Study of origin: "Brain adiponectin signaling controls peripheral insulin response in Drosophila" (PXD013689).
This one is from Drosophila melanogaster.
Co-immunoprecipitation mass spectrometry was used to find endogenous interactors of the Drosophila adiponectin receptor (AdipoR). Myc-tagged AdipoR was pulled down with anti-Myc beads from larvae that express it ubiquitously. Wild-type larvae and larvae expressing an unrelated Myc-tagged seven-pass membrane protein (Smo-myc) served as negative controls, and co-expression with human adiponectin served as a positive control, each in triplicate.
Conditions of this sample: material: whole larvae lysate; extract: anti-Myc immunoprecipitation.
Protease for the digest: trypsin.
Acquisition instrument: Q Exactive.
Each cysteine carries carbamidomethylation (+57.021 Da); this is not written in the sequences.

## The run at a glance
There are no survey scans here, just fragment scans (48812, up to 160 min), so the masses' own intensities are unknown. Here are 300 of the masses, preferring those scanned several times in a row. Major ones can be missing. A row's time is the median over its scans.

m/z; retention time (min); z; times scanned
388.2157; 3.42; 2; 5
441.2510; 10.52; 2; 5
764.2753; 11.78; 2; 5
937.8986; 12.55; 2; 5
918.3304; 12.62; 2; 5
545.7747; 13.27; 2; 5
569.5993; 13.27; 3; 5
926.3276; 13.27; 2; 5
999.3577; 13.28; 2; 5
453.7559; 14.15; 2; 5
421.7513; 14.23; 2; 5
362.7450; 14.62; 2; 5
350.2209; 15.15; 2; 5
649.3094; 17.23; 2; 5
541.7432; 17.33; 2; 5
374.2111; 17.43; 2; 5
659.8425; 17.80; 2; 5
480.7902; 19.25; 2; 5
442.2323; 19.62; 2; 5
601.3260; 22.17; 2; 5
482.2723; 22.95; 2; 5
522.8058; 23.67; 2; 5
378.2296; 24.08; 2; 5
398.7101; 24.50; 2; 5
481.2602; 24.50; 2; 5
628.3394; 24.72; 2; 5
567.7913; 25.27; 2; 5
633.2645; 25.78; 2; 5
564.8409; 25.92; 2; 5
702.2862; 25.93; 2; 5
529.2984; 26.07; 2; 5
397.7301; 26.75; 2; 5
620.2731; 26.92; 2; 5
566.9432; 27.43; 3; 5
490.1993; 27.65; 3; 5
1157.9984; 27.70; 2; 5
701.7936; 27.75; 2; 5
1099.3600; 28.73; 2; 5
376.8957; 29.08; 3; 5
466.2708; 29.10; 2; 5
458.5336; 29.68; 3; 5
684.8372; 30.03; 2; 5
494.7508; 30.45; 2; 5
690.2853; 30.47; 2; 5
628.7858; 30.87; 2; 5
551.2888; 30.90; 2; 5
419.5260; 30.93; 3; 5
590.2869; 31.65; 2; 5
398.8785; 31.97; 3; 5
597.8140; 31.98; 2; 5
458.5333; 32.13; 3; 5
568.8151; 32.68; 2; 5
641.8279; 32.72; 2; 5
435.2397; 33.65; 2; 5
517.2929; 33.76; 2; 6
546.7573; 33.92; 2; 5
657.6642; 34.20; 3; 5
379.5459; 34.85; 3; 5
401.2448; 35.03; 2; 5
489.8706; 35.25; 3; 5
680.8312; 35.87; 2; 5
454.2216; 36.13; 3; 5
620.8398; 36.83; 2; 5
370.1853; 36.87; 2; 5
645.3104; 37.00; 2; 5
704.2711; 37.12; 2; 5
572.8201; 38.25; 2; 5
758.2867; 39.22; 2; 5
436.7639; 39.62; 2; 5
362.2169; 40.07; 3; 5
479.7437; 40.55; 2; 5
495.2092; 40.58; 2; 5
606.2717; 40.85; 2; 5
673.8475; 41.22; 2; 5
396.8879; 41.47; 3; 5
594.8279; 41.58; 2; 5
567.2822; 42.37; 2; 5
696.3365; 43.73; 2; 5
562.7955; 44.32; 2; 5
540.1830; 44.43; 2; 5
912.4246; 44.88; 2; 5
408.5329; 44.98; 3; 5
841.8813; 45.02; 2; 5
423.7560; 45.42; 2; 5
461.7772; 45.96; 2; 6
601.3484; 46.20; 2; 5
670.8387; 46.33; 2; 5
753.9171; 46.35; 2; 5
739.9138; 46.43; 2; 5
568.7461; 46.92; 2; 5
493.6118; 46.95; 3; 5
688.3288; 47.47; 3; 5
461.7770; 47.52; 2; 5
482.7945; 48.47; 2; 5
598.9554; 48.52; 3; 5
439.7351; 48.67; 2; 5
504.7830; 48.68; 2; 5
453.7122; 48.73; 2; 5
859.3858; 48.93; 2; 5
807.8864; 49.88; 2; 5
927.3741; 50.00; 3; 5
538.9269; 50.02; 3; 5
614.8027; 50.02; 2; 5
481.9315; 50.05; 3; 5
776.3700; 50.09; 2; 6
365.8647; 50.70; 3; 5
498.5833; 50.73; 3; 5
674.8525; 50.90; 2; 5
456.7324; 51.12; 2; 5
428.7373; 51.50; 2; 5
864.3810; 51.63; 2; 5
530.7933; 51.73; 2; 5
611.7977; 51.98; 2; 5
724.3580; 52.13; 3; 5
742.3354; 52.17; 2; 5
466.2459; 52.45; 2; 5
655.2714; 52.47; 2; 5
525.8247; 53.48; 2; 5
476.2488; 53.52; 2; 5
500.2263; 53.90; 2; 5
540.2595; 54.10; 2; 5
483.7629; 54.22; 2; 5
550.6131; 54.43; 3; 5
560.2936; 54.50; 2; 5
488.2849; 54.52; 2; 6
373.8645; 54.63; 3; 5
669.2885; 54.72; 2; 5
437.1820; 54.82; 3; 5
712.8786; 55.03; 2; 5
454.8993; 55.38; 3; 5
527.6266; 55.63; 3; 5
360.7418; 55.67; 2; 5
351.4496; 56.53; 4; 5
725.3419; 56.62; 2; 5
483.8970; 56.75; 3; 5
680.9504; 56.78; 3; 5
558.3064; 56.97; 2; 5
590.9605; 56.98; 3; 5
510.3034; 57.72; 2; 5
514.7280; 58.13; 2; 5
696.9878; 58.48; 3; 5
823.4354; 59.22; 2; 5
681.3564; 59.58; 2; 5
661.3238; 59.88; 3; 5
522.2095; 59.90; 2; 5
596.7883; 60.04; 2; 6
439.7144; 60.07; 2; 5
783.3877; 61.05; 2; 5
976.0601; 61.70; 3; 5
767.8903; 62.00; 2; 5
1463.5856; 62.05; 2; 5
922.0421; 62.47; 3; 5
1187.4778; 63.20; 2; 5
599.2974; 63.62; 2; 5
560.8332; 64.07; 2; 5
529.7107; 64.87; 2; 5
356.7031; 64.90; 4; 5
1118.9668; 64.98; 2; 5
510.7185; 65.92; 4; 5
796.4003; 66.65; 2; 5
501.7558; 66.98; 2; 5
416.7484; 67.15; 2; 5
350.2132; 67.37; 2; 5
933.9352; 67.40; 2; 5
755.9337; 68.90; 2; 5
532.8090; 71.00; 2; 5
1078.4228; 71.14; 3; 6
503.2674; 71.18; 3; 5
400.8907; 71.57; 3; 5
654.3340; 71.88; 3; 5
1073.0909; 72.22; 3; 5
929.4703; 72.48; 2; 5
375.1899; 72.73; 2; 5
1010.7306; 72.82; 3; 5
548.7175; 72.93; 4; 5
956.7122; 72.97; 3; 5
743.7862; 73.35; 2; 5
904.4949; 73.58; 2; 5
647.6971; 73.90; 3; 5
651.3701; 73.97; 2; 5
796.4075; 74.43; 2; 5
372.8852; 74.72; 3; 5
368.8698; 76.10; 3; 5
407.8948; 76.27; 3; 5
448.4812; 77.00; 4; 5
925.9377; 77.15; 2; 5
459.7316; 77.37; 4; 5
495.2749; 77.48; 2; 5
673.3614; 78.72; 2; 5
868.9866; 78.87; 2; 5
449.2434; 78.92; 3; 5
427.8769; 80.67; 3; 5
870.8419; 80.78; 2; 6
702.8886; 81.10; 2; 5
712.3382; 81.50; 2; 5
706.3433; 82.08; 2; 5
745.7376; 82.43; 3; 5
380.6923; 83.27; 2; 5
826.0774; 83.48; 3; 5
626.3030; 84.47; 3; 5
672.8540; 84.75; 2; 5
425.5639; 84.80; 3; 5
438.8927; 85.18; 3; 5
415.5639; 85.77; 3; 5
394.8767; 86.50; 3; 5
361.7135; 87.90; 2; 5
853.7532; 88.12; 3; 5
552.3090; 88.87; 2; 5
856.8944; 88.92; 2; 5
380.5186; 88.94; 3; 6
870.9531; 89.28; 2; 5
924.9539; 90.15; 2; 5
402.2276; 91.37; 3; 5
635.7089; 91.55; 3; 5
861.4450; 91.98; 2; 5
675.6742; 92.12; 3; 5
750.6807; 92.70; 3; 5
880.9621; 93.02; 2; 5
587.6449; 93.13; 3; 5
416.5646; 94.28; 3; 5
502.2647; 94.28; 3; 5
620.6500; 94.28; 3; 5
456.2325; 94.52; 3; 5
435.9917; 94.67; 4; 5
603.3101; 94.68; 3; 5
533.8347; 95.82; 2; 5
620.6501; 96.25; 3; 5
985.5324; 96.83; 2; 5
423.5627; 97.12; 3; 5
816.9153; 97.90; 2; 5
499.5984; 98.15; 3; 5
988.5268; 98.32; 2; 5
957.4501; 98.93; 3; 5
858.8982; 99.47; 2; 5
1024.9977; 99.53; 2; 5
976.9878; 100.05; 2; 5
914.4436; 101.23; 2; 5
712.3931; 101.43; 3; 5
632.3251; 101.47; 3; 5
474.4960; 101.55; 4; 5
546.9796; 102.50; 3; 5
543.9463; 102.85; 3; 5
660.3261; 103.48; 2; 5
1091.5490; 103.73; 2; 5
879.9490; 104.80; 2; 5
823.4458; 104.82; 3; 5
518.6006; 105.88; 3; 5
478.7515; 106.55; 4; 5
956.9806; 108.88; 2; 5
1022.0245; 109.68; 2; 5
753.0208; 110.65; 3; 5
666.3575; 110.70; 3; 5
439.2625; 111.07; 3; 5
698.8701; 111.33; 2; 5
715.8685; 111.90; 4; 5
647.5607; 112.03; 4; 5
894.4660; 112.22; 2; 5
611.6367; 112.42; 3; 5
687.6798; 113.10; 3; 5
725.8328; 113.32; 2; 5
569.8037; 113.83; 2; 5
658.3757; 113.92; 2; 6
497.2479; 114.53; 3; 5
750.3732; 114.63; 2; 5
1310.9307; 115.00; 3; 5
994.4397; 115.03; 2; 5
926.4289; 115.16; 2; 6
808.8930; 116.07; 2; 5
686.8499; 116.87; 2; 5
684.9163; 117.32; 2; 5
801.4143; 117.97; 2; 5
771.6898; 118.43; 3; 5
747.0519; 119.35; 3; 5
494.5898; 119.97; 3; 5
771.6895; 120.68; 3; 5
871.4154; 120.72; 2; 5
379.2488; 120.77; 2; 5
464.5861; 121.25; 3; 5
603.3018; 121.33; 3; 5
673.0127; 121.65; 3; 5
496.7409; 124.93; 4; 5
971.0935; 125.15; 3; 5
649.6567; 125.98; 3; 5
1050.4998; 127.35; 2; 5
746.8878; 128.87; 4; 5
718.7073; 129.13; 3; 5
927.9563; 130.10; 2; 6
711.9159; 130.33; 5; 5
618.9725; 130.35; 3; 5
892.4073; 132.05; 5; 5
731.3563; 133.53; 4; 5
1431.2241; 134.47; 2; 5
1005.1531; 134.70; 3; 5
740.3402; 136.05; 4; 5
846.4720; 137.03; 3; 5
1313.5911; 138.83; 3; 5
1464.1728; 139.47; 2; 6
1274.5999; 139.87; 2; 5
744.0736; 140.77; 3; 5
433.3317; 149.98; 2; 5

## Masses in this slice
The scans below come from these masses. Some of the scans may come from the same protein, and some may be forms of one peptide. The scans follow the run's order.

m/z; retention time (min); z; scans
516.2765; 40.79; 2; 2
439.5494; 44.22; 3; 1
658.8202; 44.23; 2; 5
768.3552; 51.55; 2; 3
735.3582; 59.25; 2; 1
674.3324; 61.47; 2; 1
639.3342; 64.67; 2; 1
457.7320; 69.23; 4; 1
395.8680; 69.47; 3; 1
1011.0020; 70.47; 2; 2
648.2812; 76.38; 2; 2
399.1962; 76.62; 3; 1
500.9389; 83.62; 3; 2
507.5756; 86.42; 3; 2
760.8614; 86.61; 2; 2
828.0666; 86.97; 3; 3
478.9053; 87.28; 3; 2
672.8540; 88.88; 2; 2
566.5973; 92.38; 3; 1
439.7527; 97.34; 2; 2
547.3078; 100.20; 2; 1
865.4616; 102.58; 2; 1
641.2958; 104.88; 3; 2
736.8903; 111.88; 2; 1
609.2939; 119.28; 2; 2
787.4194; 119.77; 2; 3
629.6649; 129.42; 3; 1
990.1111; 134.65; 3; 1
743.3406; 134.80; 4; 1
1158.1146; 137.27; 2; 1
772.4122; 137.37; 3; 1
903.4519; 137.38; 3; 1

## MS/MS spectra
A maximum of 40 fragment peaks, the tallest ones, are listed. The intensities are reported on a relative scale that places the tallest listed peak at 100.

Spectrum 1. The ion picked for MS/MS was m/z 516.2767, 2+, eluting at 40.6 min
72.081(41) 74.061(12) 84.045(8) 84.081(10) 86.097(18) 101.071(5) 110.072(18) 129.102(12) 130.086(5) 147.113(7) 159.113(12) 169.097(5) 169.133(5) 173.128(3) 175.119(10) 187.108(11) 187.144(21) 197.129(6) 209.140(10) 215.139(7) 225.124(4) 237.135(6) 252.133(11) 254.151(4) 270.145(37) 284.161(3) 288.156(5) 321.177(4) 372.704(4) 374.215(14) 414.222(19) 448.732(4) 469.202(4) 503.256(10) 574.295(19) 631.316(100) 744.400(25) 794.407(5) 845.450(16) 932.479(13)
Top candidate: VSTLGAEAQR (confidence 0.99)
From: Spectrin alpha chain (alpha-Spec, P13395)
Interpreted peaks:
72.081  imm V
74.061  imm T
84.045  imm E-H2O
86.097  imm L/I
101.071  imm Q
159.113  a2
169.097  b2-H2O
175.119  y1
187.108  b2
187.144  TL-CO internal
197.129  TL-H2O internal
215.139  TL internal
270.145  b3-H2O
288.156  b3
372.704  y7++
374.215  y3
414.222  y8-H2O++
503.256  y4
574.295  y5
631.316  y6
744.400  y7
845.450  y8
932.479  y9

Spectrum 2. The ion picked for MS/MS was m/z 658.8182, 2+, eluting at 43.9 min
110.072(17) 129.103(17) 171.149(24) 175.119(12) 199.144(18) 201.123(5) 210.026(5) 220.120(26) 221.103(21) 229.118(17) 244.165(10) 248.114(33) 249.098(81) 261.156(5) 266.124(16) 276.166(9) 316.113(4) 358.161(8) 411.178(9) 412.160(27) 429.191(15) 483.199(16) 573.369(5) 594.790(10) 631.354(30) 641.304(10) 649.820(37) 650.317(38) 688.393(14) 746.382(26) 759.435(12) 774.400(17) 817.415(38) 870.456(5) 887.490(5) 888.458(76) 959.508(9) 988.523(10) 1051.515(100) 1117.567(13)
Top candidate: QHYAADQINTR (confidence 0.99)
From: Spectrin alpha chain (alpha-Spec, P13395)
Interpreted peaks:
110.072  imm H
175.119  y1
248.114  b2-H2O
249.098  b2-NH3
266.124  b2
276.166  y2
411.178  b3-H2O
412.160  b3-NH3
429.191  b3
483.199  b4-NH3
594.790  y10++
631.354  y5
649.820  precursor-H2O++
650.317  precursor-NH3++
746.382  y6
817.415  y7
870.456  y8-H2O
888.458  y8
1051.515  y9

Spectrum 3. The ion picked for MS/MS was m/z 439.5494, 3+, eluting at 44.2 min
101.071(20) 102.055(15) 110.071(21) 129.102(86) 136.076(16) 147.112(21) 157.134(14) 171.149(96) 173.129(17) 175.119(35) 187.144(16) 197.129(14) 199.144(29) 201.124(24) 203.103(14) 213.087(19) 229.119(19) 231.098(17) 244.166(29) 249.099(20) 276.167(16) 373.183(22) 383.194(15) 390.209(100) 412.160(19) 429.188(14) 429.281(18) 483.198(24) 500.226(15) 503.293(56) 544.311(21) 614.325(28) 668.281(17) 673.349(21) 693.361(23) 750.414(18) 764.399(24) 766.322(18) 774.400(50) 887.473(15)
The same neutral mass as scan 2, in a different charge state and at about the same time. The peaks in common include that scan's b3, y1 and y2.
Top candidate: QHYAADQINTR (confidence 0.99)
From: Spectrin alpha chain (alpha-Spec, P13395)
Interpreted peaks:
101.071  a1
110.071  imm H
136.076  imm Y
175.119  y1
249.099  b2-NH3
276.167  y2
373.183  y3-NH3
390.209  y3
412.160  b3-NH3
429.188  b3
483.198  b4-NH3
500.226  b4
503.293  y4
614.325  y5-NH3
668.281  b6-H2O

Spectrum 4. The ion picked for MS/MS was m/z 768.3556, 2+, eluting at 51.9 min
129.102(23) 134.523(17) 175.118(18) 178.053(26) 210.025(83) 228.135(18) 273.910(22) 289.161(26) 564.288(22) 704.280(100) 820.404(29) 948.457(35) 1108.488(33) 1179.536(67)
Top candidate: LNEACQQQQFNR (confidence 0.99)
From: Spectrin alpha chain (alpha-Spec, P13395)
Interpreted peaks:
175.118  y1
228.135  b2
289.161  y2
564.288  y4
820.404  y6
948.457  y7
1108.488  y8
1179.536  y9

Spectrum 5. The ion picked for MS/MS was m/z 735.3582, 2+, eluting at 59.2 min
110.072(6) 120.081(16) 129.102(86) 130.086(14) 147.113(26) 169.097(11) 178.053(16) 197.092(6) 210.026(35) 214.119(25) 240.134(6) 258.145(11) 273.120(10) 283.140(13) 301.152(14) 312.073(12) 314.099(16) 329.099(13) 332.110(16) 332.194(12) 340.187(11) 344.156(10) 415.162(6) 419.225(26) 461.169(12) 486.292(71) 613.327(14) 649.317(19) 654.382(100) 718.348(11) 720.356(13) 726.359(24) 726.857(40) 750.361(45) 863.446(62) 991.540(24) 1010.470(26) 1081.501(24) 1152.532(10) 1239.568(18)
Top candidate: EDSFKLTTESGQK (confidence 0.99)
From: Spectrin alpha chain (alpha-Spec, P13395)
Interpreted peaks:
120.081  imm F
129.102  y1-H2O
130.086  y1-NH3
147.113  y1
258.145  y2-NH3
273.120  SGQ internal
314.099  b3-H2O
332.110  b3
332.194  y3
419.225  y4
461.169  b4-H2O
613.327  y11++
649.317  y6
720.356  b6
726.359  precursor-H2O++
726.857  precursor-NH3++
750.361  y7
863.446  y8
991.540  y9

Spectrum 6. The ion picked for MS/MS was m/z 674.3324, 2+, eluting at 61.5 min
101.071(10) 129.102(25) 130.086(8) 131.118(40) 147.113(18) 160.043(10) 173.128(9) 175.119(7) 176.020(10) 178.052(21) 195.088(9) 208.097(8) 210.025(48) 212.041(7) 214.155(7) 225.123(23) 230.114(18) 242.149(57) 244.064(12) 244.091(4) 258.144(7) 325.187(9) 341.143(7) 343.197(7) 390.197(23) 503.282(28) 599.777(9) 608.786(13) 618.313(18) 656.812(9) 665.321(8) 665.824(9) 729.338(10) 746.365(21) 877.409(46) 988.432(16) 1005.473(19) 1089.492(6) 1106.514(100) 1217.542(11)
Top candidate: IQTQMQDLNEK (confidence 0.99)
From: Spectrin alpha chain (alpha-Spec, P13395)
Interpreted peaks:
101.071  imm Q
129.102  y1-H2O
130.086  y1-NH3
147.113  y1
214.155  a2
225.123  b2-NH3
230.114  QT internal
242.149  b2
244.091  QD internal
258.144  y2-H2O
325.187  b3-H2O
343.197  b3
390.197  y3
503.282  y4
608.786  y10-H2O++
618.313  y5
665.321  precursor-H2O++
665.824  precursor-NH3++
729.338  y6-NH3
746.365  y6
877.409  y7
988.432  y8-NH3
1005.473  y8
1089.492  y9-NH3
1106.514  y9
1217.542  y10-NH3

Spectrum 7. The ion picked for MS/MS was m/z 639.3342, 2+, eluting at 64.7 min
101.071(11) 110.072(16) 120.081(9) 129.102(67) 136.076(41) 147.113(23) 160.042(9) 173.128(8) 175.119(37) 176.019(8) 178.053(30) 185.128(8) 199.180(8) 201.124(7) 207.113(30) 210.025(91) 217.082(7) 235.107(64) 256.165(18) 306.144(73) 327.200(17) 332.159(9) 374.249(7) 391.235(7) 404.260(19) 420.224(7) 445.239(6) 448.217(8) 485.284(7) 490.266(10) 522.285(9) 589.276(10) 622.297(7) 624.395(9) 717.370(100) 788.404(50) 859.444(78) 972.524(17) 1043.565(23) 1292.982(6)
Top candidate: YAALAAPMGERK (confidence 0.99)
From: Spectrin alpha chain (alpha-Spec, P13395)
Interpreted peaks:
129.102  y1-H2O
136.076  imm Y
147.113  y1
185.128  AL internal
207.113  a2
235.107  b2
256.165  AAL internal
306.144  b3
327.200  AALA internal
490.266  b5
522.285  y10++
717.370  y6
788.404  y7
859.444  y8
972.524  y9
1043.565  y10

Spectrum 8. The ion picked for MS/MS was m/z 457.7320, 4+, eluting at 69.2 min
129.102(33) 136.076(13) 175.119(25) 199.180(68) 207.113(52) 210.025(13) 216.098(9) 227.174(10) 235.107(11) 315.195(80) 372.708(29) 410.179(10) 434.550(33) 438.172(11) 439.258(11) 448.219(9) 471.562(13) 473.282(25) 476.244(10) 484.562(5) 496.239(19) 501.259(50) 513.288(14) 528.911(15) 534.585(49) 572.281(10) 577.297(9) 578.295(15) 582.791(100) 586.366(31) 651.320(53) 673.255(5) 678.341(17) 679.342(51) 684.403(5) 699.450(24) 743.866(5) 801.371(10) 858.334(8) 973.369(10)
Top candidate: LIDGQHYAADDVAQRR (confidence 0.99)
From: Spectrin alpha chain (alpha-Spec, P13395)
Interpreted peaks:
136.076  imm Y
175.119  y1
199.180  a2
207.113  YA-CO internal
227.174  b2
235.107  YA internal
315.195  y5++
372.708  y6++
434.550  y11+++
438.172  DGQH internal
496.239  y13+++
501.259  y9++
513.288  y4-NH3
534.585  y14+++
572.281  y15+++
582.791  y10++
651.320  y11++
743.866  y13++
801.371  y14++

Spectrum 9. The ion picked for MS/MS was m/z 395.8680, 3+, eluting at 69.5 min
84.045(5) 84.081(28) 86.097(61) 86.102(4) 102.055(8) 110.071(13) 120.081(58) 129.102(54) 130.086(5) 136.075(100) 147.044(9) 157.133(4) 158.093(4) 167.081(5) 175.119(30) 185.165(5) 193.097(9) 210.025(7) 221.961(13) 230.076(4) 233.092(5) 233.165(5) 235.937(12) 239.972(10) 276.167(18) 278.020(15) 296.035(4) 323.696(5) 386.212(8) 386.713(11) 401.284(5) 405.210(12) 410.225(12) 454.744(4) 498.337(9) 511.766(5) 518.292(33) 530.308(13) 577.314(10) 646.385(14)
Top candidate: YNDFKIETR (confidence 0.99)
From: Spectrin alpha chain (alpha-Spec, P13395)
Interpreted peaks:
84.045  imm E-H2O
84.081  imm K-NH3
86.097  imm L/I
102.055  imm E
120.081  imm F
136.075  imm Y
158.093  y1-NH3
175.119  y1
230.076  ND internal
276.167  y2
323.696  y5++
405.210  y3
454.744  y7++
511.766  y8++
518.292  y4
646.385  y5

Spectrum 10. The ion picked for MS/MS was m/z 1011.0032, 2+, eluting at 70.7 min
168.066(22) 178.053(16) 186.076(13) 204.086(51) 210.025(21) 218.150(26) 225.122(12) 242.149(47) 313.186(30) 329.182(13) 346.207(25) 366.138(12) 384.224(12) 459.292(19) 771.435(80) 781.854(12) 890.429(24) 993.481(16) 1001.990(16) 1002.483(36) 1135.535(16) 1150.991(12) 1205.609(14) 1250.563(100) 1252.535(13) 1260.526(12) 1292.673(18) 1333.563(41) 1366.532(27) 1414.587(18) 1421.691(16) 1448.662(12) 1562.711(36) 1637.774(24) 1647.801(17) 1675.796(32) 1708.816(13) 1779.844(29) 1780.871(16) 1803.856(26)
Top candidate: LQAASEESYRDPTNLQAK (confidence 0.99)
From: Spectrin alpha chain (alpha-Spec, P13395)
Interpreted peaks:
218.150  y2
225.122  b2-NH3
242.149  b2
313.186  b3
329.182  y3-NH3
346.207  y3
384.224  b4
459.292  y4
771.435  y7
781.854  b14++
890.429  y16++
1001.990  precursor-H2O++
1002.483  precursor-NH3++
1135.535  b10
1250.563  b11
1292.673  y11
1421.691  y12
1448.662  b13
1562.711  b14
1637.774  y14
1647.801  a15
1675.796  b15
1708.816  y15
1779.844  y16
1803.856  b16

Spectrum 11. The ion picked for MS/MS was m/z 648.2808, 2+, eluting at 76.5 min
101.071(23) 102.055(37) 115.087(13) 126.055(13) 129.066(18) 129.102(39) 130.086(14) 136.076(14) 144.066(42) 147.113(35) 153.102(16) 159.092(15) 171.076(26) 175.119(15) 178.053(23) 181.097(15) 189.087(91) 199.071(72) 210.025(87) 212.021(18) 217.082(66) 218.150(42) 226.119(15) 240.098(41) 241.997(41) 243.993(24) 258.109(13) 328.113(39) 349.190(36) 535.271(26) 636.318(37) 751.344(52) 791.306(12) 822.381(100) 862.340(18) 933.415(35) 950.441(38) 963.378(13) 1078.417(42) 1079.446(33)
Top candidate: DTEQADTWMAK (confidence 0.99)
From: Spectrin alpha chain (alpha-Spec, P13395)
Interpreted peaks:
101.071  imm Q
102.055  imm E
129.102  y1-H2O
130.086  y1-NH3
147.113  y1
159.092  imm W
189.087  a2
199.071  b2-H2O
217.082  b2
218.150  y2
240.098  EQ-H2O internal
258.109  EQ internal
328.113  b3-H2O
349.190  y3
535.271  y4
636.318  y5
751.344  y6
822.381  y7
933.415  y8-NH3
950.441  y8
1078.417  b9

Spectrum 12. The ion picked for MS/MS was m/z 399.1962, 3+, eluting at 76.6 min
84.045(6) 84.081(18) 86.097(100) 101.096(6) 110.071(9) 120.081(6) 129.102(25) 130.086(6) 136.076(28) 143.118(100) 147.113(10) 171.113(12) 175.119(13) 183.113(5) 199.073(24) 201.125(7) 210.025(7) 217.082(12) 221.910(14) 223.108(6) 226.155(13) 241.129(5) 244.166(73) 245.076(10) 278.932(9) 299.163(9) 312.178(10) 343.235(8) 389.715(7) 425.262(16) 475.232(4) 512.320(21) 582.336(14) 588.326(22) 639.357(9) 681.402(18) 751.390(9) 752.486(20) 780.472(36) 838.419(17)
Top candidate: LDESYYLHR (confidence 0.99)
From: Spectrin alpha chain (alpha-Spec, P13395)
Interpreted peaks:
84.045  imm E-H2O
86.097  imm L/I
110.071  imm H
136.076  imm Y
175.119  y1
201.125  a2
312.178  y2
425.262  y3
475.232  y7-H2O++
588.326  y4
751.390  y5
838.419  y6

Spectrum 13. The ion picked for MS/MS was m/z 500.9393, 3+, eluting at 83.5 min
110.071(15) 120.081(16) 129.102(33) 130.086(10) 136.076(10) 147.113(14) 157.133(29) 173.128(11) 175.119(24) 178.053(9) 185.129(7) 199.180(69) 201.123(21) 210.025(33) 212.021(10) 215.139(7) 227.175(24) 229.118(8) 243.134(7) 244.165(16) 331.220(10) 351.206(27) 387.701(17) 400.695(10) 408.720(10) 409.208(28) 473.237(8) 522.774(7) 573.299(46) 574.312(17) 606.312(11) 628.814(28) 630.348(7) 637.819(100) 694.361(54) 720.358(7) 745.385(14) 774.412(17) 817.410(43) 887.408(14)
Top candidate: ILETVEDIQERR (confidence 0.99)
From: Spectrin alpha chain (alpha-Spec, P13395)
Interpreted peaks:
173.128  TV-CO internal
175.119  y1
199.180  a2
201.123  TV internal
215.139  LE-CO internal
227.175  b2
229.118  VE internal
243.134  LE internal
331.220  y2
351.206  y5++
408.720  y6++
473.237  y7++
522.774  y8++
573.299  y9++
628.814  y10-H2O++
637.819  y10++
694.361  y11++

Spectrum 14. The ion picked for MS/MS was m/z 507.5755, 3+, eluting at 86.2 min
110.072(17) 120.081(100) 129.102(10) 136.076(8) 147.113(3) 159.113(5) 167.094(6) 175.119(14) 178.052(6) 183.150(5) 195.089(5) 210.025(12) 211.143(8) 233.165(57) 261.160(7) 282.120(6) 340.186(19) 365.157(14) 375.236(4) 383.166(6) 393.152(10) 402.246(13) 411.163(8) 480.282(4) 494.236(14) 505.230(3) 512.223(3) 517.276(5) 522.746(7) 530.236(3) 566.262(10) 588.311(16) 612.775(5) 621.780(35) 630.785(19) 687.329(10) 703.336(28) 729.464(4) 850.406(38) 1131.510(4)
Top candidate: FIESGHFDADNIR (confidence 0.99)
From: Spectrin alpha chain (alpha-Spec, P13395)
Interpreted peaks:
110.072  imm H
120.081  imm F
167.094  GH-CO internal
175.119  y1
195.089  GH internal
233.165  a2
261.160  b2
282.120  SGH internal
402.246  y3
411.163  ESGH internal
494.236  y8++
517.276  y4
522.746  y9++
566.262  y10++
588.311  y5
621.780  y11-H2O++
630.785  y11++
687.329  y12++
703.336  y6
850.406  y7
1131.510  y10

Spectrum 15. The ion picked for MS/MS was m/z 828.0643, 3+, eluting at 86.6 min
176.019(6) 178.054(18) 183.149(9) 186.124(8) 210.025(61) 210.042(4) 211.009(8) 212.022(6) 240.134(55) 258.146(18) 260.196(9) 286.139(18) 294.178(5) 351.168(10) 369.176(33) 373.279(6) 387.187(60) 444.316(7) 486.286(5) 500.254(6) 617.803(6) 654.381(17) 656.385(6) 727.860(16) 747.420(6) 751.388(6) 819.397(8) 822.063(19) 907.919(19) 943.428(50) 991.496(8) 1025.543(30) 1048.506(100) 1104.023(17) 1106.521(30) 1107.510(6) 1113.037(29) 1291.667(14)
Top candidate: EKEPIATGSDYGKDEDSSEALLK (confidence 0.99)
From: Spectrin alpha chain (alpha-Spec, P13395)
Interpreted peaks:
186.124  GK internal
240.134  b2-H2O
258.146  b2
260.196  y2
369.176  b3-H2O
373.279  y3
387.187  b3
444.316  y4
617.803  y11++
727.860  y13++
747.420  y7
751.388  b7-H2O
822.063  precursor-H2O+++
907.919  y17++
943.428  y18++
991.496  y9
1048.506  y20++
1104.023  y21-H2O++
1106.521  y10
1113.037  y21++

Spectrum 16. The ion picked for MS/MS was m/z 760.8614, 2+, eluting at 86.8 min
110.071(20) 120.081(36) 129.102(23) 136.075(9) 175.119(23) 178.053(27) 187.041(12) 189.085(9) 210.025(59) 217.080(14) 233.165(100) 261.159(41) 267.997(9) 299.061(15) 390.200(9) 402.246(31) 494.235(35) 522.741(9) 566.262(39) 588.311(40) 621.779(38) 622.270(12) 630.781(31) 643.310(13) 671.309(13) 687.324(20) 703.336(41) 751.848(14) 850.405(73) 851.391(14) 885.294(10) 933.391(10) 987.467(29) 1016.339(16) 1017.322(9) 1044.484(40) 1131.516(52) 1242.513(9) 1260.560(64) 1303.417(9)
Same neutral mass as scan 14, at another charge. Shared peaks include that scan's y6, y7, y8++, y9++, y10, y10++, y11++ and y12++.
Top candidate: FIESGHFDADNIR (confidence 0.99)
From: Spectrin alpha chain (alpha-Spec, P13395)
Interpreted peaks:
110.071  imm H
120.081  imm F
175.119  y1
189.085  ES-CO internal
217.080  ES internal
233.165  a2
261.159  b2
390.200  b3
402.246  y3
494.235  y8++
522.741  y9++
566.262  y10++
588.311  y5
621.779  y11-H2O++
622.270  y11-NH3++
630.781  y11++
671.309  b6
687.324  y12++
703.336  y6
751.848  precursor-H2O++
850.405  y7
987.467  y8
1044.484  y9
1131.516  y10
1260.560  y11

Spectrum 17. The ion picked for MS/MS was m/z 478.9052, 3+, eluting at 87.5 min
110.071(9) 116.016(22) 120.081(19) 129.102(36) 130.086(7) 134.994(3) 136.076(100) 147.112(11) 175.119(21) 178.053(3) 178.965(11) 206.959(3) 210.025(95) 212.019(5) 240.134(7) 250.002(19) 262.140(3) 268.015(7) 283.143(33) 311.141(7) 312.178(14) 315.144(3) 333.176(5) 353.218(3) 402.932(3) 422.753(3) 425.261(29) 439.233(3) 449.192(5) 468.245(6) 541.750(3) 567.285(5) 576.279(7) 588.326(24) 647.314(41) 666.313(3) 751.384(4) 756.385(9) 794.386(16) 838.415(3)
Against scan 12, this peptide measures about 239.13 Da heavier. Shared peaks include scan 12's y1, y2, y3, y4, y5 and y6.
Top candidate: (pyro)-QKLDESYYLHR (confidence 0.99)
From: Spectrin alpha chain (alpha-Spec, P13395)
Interpreted peaks:
110.071  imm H
136.076  imm Y
175.119  y1
240.134  b2
312.178  y2
353.218  b3
425.261  y3
468.245  b4
541.750  y8++
588.326  y4
666.313  b6-H2O
751.384  y5
838.415  y6

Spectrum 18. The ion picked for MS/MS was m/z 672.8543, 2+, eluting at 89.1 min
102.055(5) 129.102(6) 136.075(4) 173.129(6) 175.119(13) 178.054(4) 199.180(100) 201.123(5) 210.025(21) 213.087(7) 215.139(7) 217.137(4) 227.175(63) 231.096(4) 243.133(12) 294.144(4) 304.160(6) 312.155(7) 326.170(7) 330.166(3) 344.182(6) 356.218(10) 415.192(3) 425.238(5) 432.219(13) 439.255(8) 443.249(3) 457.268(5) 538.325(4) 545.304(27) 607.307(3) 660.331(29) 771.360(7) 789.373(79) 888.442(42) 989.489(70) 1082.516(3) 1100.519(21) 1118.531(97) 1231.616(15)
Top candidate: ILETVEDIQER (confidence 0.99)
From: Spectrin alpha chain (alpha-Spec, P13395)
Interpreted peaks:
102.055  imm E
173.129  TV-CO internal
175.119  y1
199.180  a2
201.123  TV internal
213.087  ET-H2O internal
215.139  LE-CO internal
227.175  b2
231.096  ET internal
243.133  LE internal
304.160  y2
312.155  ETV-H2O internal
326.170  LET-H2O internal
330.166  ETV internal
344.182  LET internal
356.218  b3
415.192  y3-NH3
432.219  y3
439.255  b4-H2O
443.249  LETV internal
457.268  b4
538.325  b5-H2O
545.304  y4
607.307  y10-H2O++
660.331  y5
771.360  y6-H2O
789.373  y6
888.442  y7
989.489  y8
1100.519  y9-H2O
1118.531  y9
1231.616  y10

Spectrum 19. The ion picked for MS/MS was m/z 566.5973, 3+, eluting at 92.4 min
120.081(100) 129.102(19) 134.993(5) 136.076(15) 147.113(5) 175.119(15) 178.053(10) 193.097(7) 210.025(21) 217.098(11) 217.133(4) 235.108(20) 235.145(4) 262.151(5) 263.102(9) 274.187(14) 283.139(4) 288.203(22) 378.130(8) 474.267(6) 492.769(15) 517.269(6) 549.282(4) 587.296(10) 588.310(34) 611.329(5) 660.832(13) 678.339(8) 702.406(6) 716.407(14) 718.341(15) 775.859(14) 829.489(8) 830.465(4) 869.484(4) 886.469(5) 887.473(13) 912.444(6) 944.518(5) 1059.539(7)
Top candidate: FDDFNDDLKANEVR (confidence 0.99)
From: Spectrin alpha chain (alpha-Spec, P13395)
Interpreted peaks:
120.081  imm F
175.119  y1
235.108  a2
263.102  b2
274.187  y2
378.130  b3
517.269  y4
587.296  y10++
588.310  y5
660.832  y11++
716.407  y6
718.341  y12++
775.859  y13++
829.489  y7
944.518  y8
1059.539  y9

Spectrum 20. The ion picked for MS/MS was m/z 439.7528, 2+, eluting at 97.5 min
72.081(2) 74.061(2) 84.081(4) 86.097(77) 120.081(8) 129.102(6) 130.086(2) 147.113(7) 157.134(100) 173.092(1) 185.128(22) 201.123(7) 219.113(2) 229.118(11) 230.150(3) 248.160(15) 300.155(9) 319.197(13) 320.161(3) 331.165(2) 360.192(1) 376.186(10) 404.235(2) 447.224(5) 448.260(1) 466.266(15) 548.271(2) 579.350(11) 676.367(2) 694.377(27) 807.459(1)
Top candidate: ALDIFATK (confidence 0.99)
From: Spectrin alpha chain (alpha-Spec, P13395)
Interpreted peaks:
74.061  imm T
84.081  imm K-NH3
86.097  imm L/I
120.081  imm F
129.102  y1-H2O
130.086  y1-NH3
147.113  y1
157.134  a2
173.092  AT internal
185.128  b2
201.123  LD-CO internal
219.113  FA internal
229.118  LD internal
230.150  y2-H2O
248.160  y2
300.155  b3
319.197  y3
320.161  FAT internal
376.186  DIF internal
404.235  y7++
447.224  DIFA internal
466.266  y4
579.350  y5
676.367  y6-H2O
694.377  y6
807.459  y7

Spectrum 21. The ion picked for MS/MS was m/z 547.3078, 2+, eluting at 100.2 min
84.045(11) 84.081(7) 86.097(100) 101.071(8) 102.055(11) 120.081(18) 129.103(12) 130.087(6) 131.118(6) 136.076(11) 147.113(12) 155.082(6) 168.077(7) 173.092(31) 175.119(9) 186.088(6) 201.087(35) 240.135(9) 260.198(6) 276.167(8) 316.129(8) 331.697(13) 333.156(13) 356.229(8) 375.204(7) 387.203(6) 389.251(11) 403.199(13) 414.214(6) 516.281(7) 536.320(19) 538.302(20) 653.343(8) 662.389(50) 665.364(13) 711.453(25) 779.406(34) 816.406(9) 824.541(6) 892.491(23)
Top candidate: QGFVPAAYIK (confidence 0.99)
From: Spectrin alpha chain (alpha-Spec, P13395)
Interpreted peaks:
84.045  imm Q-NH3
84.081  imm K-NH3
86.097  imm L/I
101.071  a1
120.081  imm F
129.103  y1-H2O
130.087  y1-NH3
136.076  imm Y
147.113  y1
168.077  b2-H2O
186.088  b2
240.135  PAA internal
260.198  y2
316.129  b3-NH3
331.697  y6++
333.156  b3
403.199  PAAY internal
414.214  b4-H2O
516.281  PAAYI internal
538.302  precursor-H2O++
653.343  b7-H2O
662.389  y6
816.406  b8-H2O
Probably mixed in: AELNEFLTR/2 at m/z 546.79, with y1 175.119, b2 201.087, y2 276.167, y3 389.251, y4 536.320, y5 665.364, y6 779.406, y7 892.491

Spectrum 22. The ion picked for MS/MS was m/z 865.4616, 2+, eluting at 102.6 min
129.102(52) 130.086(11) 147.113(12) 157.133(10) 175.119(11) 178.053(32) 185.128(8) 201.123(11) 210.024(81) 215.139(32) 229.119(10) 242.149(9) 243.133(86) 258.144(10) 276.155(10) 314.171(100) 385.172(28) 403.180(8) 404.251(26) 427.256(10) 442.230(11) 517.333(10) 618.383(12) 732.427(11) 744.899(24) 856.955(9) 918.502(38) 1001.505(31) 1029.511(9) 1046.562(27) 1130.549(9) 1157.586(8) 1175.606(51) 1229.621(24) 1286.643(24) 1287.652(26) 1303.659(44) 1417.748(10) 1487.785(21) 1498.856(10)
Top candidate: LEALQEQWNTLKEK (confidence 0.99)
From: Spectrin alpha chain (alpha-Spec, P13395)
Interpreted peaks:
129.102  y1-H2O
130.086  y1-NH3
147.113  y1
157.133  AL-CO internal
185.128  AL internal
215.139  a2
242.149  LQ internal
243.133  b2
258.144  y2-H2O
276.155  y2
314.171  b3
404.251  y3
427.256  b4
442.230  EALQ internal
517.333  y4
618.383  y5
732.427  y6
856.955  precursor-NH3++
918.502  y7
1046.562  y8
1157.586  y9-H2O
1175.606  y9
1286.643  y10-NH3
1287.652  y10-NH3 M+1
1303.659  y10
1487.785  y12

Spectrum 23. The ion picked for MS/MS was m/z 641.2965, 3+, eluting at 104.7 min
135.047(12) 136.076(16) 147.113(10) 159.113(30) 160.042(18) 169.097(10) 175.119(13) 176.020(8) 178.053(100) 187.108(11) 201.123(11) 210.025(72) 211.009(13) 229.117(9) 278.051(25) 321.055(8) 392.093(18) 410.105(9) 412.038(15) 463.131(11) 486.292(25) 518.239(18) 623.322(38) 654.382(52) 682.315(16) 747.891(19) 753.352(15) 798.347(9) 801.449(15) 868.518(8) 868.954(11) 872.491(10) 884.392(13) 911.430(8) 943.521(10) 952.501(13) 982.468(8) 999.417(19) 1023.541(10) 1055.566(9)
Top candidate: KFDEFQKDMASQEYR (confidence 0.90)
From: Spectrin alpha chain (alpha-Spec, P13395)
Interpreted peaks:
136.076  imm Y
175.119  y1
682.315  y5
753.352  y6
884.392  y7
999.417  y8

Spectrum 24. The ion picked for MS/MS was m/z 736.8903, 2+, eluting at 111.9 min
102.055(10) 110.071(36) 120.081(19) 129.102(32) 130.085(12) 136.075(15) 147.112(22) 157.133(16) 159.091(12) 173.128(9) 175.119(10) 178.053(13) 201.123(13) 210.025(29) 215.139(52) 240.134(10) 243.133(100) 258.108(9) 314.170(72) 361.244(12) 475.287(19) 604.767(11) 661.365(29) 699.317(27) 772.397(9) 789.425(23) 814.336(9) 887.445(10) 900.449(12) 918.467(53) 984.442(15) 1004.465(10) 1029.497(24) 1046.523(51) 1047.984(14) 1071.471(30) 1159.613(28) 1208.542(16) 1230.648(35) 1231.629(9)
Compared with scan 22, the neutral mass is about 257.14 Da lighter. The peaks in common include scan 22's b2, b3 and y1. Moved by the same mass: that scan's y5 to 361.244 (y3 here), y6 to 475.287 (y4 here), y7 to 661.365 (y5 here), y8 to 789.425 (y6 here), y9 to 918.467 (y7 here).
Top candidate: LEALQEQWNTLK (confidence 0.99)
From: Spectrin alpha chain (alpha-Spec, P13395)
Interpreted peaks:
102.055  imm E
129.102  y1-H2O
130.085  y1-NH3
147.112  y1
159.091  imm W
215.139  a2
243.133  b2
258.108  QE internal
314.170  b3
361.244  y3
475.287  y4
661.365  y5
772.397  y6-NH3
789.425  y6
900.449  y7-H2O
918.467  y7
1029.497  y8-NH3
1046.523  y8
1159.613  y9
1230.648  y10
Probably mixed in: ISGASEKDIVHSGLDYTMER/3 at m/z 736.69, with y1 175.119, b2 201.123, y6 814.336, y8 984.442, y9 1071.471, y10 1208.542

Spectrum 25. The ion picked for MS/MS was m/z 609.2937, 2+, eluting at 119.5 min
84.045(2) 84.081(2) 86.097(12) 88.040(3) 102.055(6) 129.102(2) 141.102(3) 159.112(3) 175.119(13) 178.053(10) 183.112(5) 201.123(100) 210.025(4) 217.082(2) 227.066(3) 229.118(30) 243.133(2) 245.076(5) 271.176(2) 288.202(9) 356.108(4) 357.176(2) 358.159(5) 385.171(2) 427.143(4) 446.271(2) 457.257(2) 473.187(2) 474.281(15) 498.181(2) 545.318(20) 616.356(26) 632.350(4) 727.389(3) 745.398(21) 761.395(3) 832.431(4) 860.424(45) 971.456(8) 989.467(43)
Top candidate: DLEDEAAWIR (confidence 0.99)
From: Spectrin alpha chain (alpha-Spec, P13395)
Interpreted peaks:
84.045  imm E-H2O
86.097  imm L/I
88.040  a1
102.055  imm E
175.119  y1
201.123  a2
217.082  ED-CO internal
227.066  ED-H2O internal
229.118  b2
243.133  LE internal
245.076  ED internal
271.176  y2-NH3
288.202  y2
358.159  b3
457.257  y3-NH3
473.187  b4
474.281  y3
545.318  y4
616.356  y5
727.389  y6-H2O
745.398  y6
860.424  y7
971.456  y8-H2O
989.467  y8

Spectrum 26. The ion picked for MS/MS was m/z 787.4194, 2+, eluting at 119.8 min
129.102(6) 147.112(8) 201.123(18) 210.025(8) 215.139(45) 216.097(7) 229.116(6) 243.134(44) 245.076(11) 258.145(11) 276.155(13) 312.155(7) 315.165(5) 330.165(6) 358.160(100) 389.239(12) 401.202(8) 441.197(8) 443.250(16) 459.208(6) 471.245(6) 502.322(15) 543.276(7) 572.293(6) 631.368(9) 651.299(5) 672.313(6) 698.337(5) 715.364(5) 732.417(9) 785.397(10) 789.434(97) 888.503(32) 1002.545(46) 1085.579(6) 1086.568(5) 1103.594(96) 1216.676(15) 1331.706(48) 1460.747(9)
Top candidate: IEDITNVGTELIEK (confidence 0.99)
From: Spectrin alpha chain (alpha-Spec, P13395)
Interpreted peaks:
129.102  y1-H2O
147.112  y1
201.123  DI-CO internal
215.139  a2
216.097  TN internal
229.116  DI internal
243.134  b2
245.076  ED internal
258.145  y2-H2O
276.155  y2
315.165  TNV internal
330.165  a3
358.160  b3
389.239  y3
401.202  GTEL internal
443.250  a4
459.208  EDIT internal
471.245  b4
502.322  y4
572.293  b5
631.368  y5
732.417  y6
785.397  b7
789.434  y7
888.503  y8
1002.545  y9
1085.579  y10-H2O
1086.568  y10-NH3
1103.594  y10
1216.676  y11
1331.706  y12
1460.747  y13

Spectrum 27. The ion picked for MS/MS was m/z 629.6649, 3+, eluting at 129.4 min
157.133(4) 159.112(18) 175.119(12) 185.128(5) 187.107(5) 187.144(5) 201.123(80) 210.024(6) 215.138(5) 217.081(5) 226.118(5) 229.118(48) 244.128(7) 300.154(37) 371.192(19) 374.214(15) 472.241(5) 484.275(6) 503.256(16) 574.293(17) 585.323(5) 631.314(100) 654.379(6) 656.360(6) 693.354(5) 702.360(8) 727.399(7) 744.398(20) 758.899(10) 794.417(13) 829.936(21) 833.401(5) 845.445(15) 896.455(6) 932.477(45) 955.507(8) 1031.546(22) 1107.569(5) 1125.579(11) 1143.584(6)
Compared with scan 1, this peptide measures about 855.43 Da heavier. Recurring here: scan 1's y1, y3, y4, y5, y6, y7, y8 and y9. Shifted by that mass: scan 1's b3 to 1143.584 (b11 here).
Top candidate: DLAALEDKVSTLGAEAQR (confidence 0.99)
From: Spectrin alpha chain (alpha-Spec, P13395)
Interpreted peaks:
157.133  LA-CO internal
159.112  VS-CO internal
175.119  y1
185.128  LA internal
187.107  VS internal
187.144  TL-CO internal
201.123  a2
215.138  TL internal
229.118  b2
244.128  DK internal
300.154  b3
371.192  b4
374.214  y3
472.241  EDKV internal
484.275  b5
503.256  y4
574.293  y5
631.314  y6
693.354  y13-H2O++
702.360  y13++
744.398  y7
758.899  y14++
794.417  y15++
829.936  y16++
845.445  y8
932.477  y9
955.507  b9
1031.546  y10
1125.579  b11-H2O
1143.584  b11

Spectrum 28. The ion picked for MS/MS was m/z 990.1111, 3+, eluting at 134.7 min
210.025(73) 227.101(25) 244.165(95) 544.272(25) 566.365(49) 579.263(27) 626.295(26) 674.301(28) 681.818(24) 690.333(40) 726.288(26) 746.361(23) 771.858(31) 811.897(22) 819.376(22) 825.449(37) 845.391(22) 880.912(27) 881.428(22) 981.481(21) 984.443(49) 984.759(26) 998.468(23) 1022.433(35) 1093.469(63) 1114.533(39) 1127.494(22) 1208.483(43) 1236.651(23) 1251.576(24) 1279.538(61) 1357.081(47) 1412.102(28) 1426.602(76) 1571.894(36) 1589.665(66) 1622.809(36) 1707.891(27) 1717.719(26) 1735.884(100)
Top candidate: KQDLDDSLQAHQYFADANEAESWMR (confidence 0.90)
From: Spectrin alpha chain (alpha-Spec, P13395)
Interpreted peaks:
579.263  y4
626.295  b11++
681.818  b12-NH3++
690.333  b12++
771.858  b13++
845.391  b14++
880.912  b15++
984.443  precursor-NH3+++
1022.433  y8
1093.469  y9
1114.533  b10
1127.494  y19++
1208.483  y10
1251.576  b11
1279.538  y11
1412.102  y24-NH3++
1426.602  y12
1589.665  y13
1717.719  y14

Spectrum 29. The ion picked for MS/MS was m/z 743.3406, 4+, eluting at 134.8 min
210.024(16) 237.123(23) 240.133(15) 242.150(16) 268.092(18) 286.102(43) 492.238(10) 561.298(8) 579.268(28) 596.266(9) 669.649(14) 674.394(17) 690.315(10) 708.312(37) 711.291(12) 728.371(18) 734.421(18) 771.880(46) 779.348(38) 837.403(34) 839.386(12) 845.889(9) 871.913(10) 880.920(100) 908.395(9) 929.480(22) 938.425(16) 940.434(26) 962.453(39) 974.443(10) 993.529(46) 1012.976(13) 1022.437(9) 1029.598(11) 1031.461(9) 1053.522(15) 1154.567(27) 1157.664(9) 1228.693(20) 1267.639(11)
Top candidate: KQDLDDSLQAHQYFADANEAESWMR picked at isotope +2 (confidence 0.85); or another sequence or form (confidence 0.15)
From: Spectrin alpha chain (alpha-Spec, P13395)
Interpreted peaks:
240.133  b2-NH3
492.238  y3
579.268  y4
708.312  y5
779.348  y6
871.913  b15-H2O++
880.920  b15++
908.395  y7
938.425  b16++
1022.437  y8

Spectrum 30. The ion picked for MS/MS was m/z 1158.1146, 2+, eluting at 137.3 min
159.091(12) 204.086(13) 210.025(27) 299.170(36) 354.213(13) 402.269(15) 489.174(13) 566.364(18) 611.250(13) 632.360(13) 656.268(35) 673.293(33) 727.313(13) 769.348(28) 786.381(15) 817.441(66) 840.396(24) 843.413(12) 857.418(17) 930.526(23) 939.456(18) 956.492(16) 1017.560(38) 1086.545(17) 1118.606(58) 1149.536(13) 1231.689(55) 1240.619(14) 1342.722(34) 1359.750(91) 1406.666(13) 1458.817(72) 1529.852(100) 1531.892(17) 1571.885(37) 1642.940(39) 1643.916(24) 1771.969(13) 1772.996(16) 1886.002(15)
Top candidate: LANMNEIAVQLTSLGQTEAALK (confidence 0.99)
From: Spectrin alpha chain (alpha-Spec, P13395)
Interpreted peaks:
299.170  b3
402.269  y4
489.174  NMNE internal
632.360  y6
656.268  b6-NH3
673.293  b6
769.348  b7-NH3
786.381  b7
817.441  y8
840.396  b8-NH3
857.418  b8
930.526  y9
939.456  b9-NH3
956.492  b9
1017.560  y10
1118.606  y11
1231.689  y12
1342.722  y13-NH3
1359.750  y13
1458.817  y14
1529.852  y15
1642.940  y16
1771.969  y17
1886.002  y18

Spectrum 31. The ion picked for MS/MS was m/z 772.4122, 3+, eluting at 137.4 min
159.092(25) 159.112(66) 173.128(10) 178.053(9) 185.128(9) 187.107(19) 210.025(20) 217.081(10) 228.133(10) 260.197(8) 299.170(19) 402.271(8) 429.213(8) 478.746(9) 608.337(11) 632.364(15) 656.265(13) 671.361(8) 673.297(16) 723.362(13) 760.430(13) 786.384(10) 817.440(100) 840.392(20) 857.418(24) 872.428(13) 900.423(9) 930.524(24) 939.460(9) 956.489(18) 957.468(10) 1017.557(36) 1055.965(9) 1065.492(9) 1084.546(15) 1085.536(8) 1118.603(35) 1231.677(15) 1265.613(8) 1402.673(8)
The same neutral mass as scan 30, in a different charge state and at about the same time. The peaks in common include scan 30's b8, b9, y4, y6, y8, y9, y10 and y11.
Top candidate: LANMNEIAVQLTSLGQTEAALK (confidence 0.99)
From: Spectrin alpha chain (alpha-Spec, P13395)
Interpreted peaks:
185.128  b2
228.133  VQ internal
260.197  y2
299.170  b3
402.271  y4
632.364  y6
656.265  b6-NH3
673.297  b6
786.384  b7
817.440  y8
840.392  b8-NH3
857.418  b8
930.524  y9
939.460  b9-NH3
956.489  b9
1017.557  y10
1084.546  b10
1118.603  y11

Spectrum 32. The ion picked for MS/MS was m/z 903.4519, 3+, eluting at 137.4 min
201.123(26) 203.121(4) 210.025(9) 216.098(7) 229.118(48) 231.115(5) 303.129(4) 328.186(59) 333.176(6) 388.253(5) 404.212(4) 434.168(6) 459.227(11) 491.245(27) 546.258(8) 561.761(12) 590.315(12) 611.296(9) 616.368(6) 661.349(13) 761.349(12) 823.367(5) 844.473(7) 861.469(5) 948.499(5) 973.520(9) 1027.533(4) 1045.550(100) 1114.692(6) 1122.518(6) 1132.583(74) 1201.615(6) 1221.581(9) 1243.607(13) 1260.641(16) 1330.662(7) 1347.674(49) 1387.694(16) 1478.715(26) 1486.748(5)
Top candidate: DKENHAQIADVVGEDLEEVEVLQK picked at isotope +1 (confidence 0.90)
From: Spectrin alpha chain (alpha-Spec, P13395)
Interpreted peaks:
388.253  y3
561.761  b10++
611.296  b11++
616.368  y5
823.367  b7
844.473  y7
973.520  y8
1122.518  b10
1201.615  y10
1221.581  b11
1330.662  y11
1387.694  y12
1486.748  y13

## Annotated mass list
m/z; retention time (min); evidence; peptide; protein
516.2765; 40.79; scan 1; VSTLGAEAQR; alpha-Spec
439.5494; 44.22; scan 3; QHYAADQINTR; alpha-Spec
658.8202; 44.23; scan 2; QHYAADQINTR; alpha-Spec
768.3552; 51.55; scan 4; LNEACQQQQFNR; alpha-Spec
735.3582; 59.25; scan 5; EDSFKLTTESGQK; alpha-Spec
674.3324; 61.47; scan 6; IQTQMQDLNEK; alpha-Spec
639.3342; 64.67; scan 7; YAALAAPMGERK; alpha-Spec
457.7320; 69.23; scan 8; LIDGQHYAADDVAQRR; alpha-Spec
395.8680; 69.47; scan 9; YNDFKIETR; alpha-Spec
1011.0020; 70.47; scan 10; LQAASEESYRDPTNLQAK; alpha-Spec
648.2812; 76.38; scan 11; DTEQADTWMAK; alpha-Spec
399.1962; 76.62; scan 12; LDESYYLHR; alpha-Spec
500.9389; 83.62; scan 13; ILETVEDIQERR; alpha-Spec
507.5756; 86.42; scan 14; FIESGHFDADNIR; alpha-Spec
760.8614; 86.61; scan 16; FIESGHFDADNIR; alpha-Spec
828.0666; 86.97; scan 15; EKEPIATGSDYGKDEDSSEALLK; alpha-Spec
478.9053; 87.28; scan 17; (pyro)-QKLDESYYLHR; alpha-Spec
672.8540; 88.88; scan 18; ILETVEDIQER; alpha-Spec
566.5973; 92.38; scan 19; FDDFNDDLKANEVR; alpha-Spec
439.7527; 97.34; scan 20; ALDIFATK; alpha-Spec
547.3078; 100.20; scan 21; QGFVPAAYIK; alpha-Spec
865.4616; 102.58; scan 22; LEALQEQWNTLKEK; alpha-Spec
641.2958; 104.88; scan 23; KFDEFQKDMASQEYR; alpha-Spec
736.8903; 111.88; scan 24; LEALQEQWNTLK; alpha-Spec
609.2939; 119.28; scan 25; DLEDEAAWIR; alpha-Spec
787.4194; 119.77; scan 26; IEDITNVGTELIEK; alpha-Spec
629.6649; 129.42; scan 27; DLAALEDKVSTLGAEAQR; alpha-Spec
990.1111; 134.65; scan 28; KQDLDDSLQAHQYFADANEAESWMR; alpha-Spec
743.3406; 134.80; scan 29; KQDLDDSLQAHQYFADANEAESWMR picked at isotope +2; alpha-Spec
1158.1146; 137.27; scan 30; LANMNEIAVQLTSLGQTEAALK; alpha-Spec
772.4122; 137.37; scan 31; LANMNEIAVQLTSLGQTEAALK; alpha-Spec
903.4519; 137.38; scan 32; DKENHAQIADVVGEDLEEVEVLQK picked at isotope +1; alpha-Spec

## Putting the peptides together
- Scans 1, 2, 3, 4, 5, 6, 7, 8, 9, 10, 11, 12, 13, 14, 15, 16, 17, 18, 19, 20, 21, 22, 23, 24, 25, 26, 27, 28, 29, 30, 31 and 32: 28 peptides of Spectrin alpha chain (alpha-Spec, P13395). These scans cover residues 11-22, 29-37, 67-84, 193-207, 306-323, 358-368, 417-429, 478-488, 528-551, 631-655, 677-688, 747-759, 769-780, 795-804, 868-881, 886-933, 1016-1025, 1091-1114 and 1116-1162 of its 2415 residues.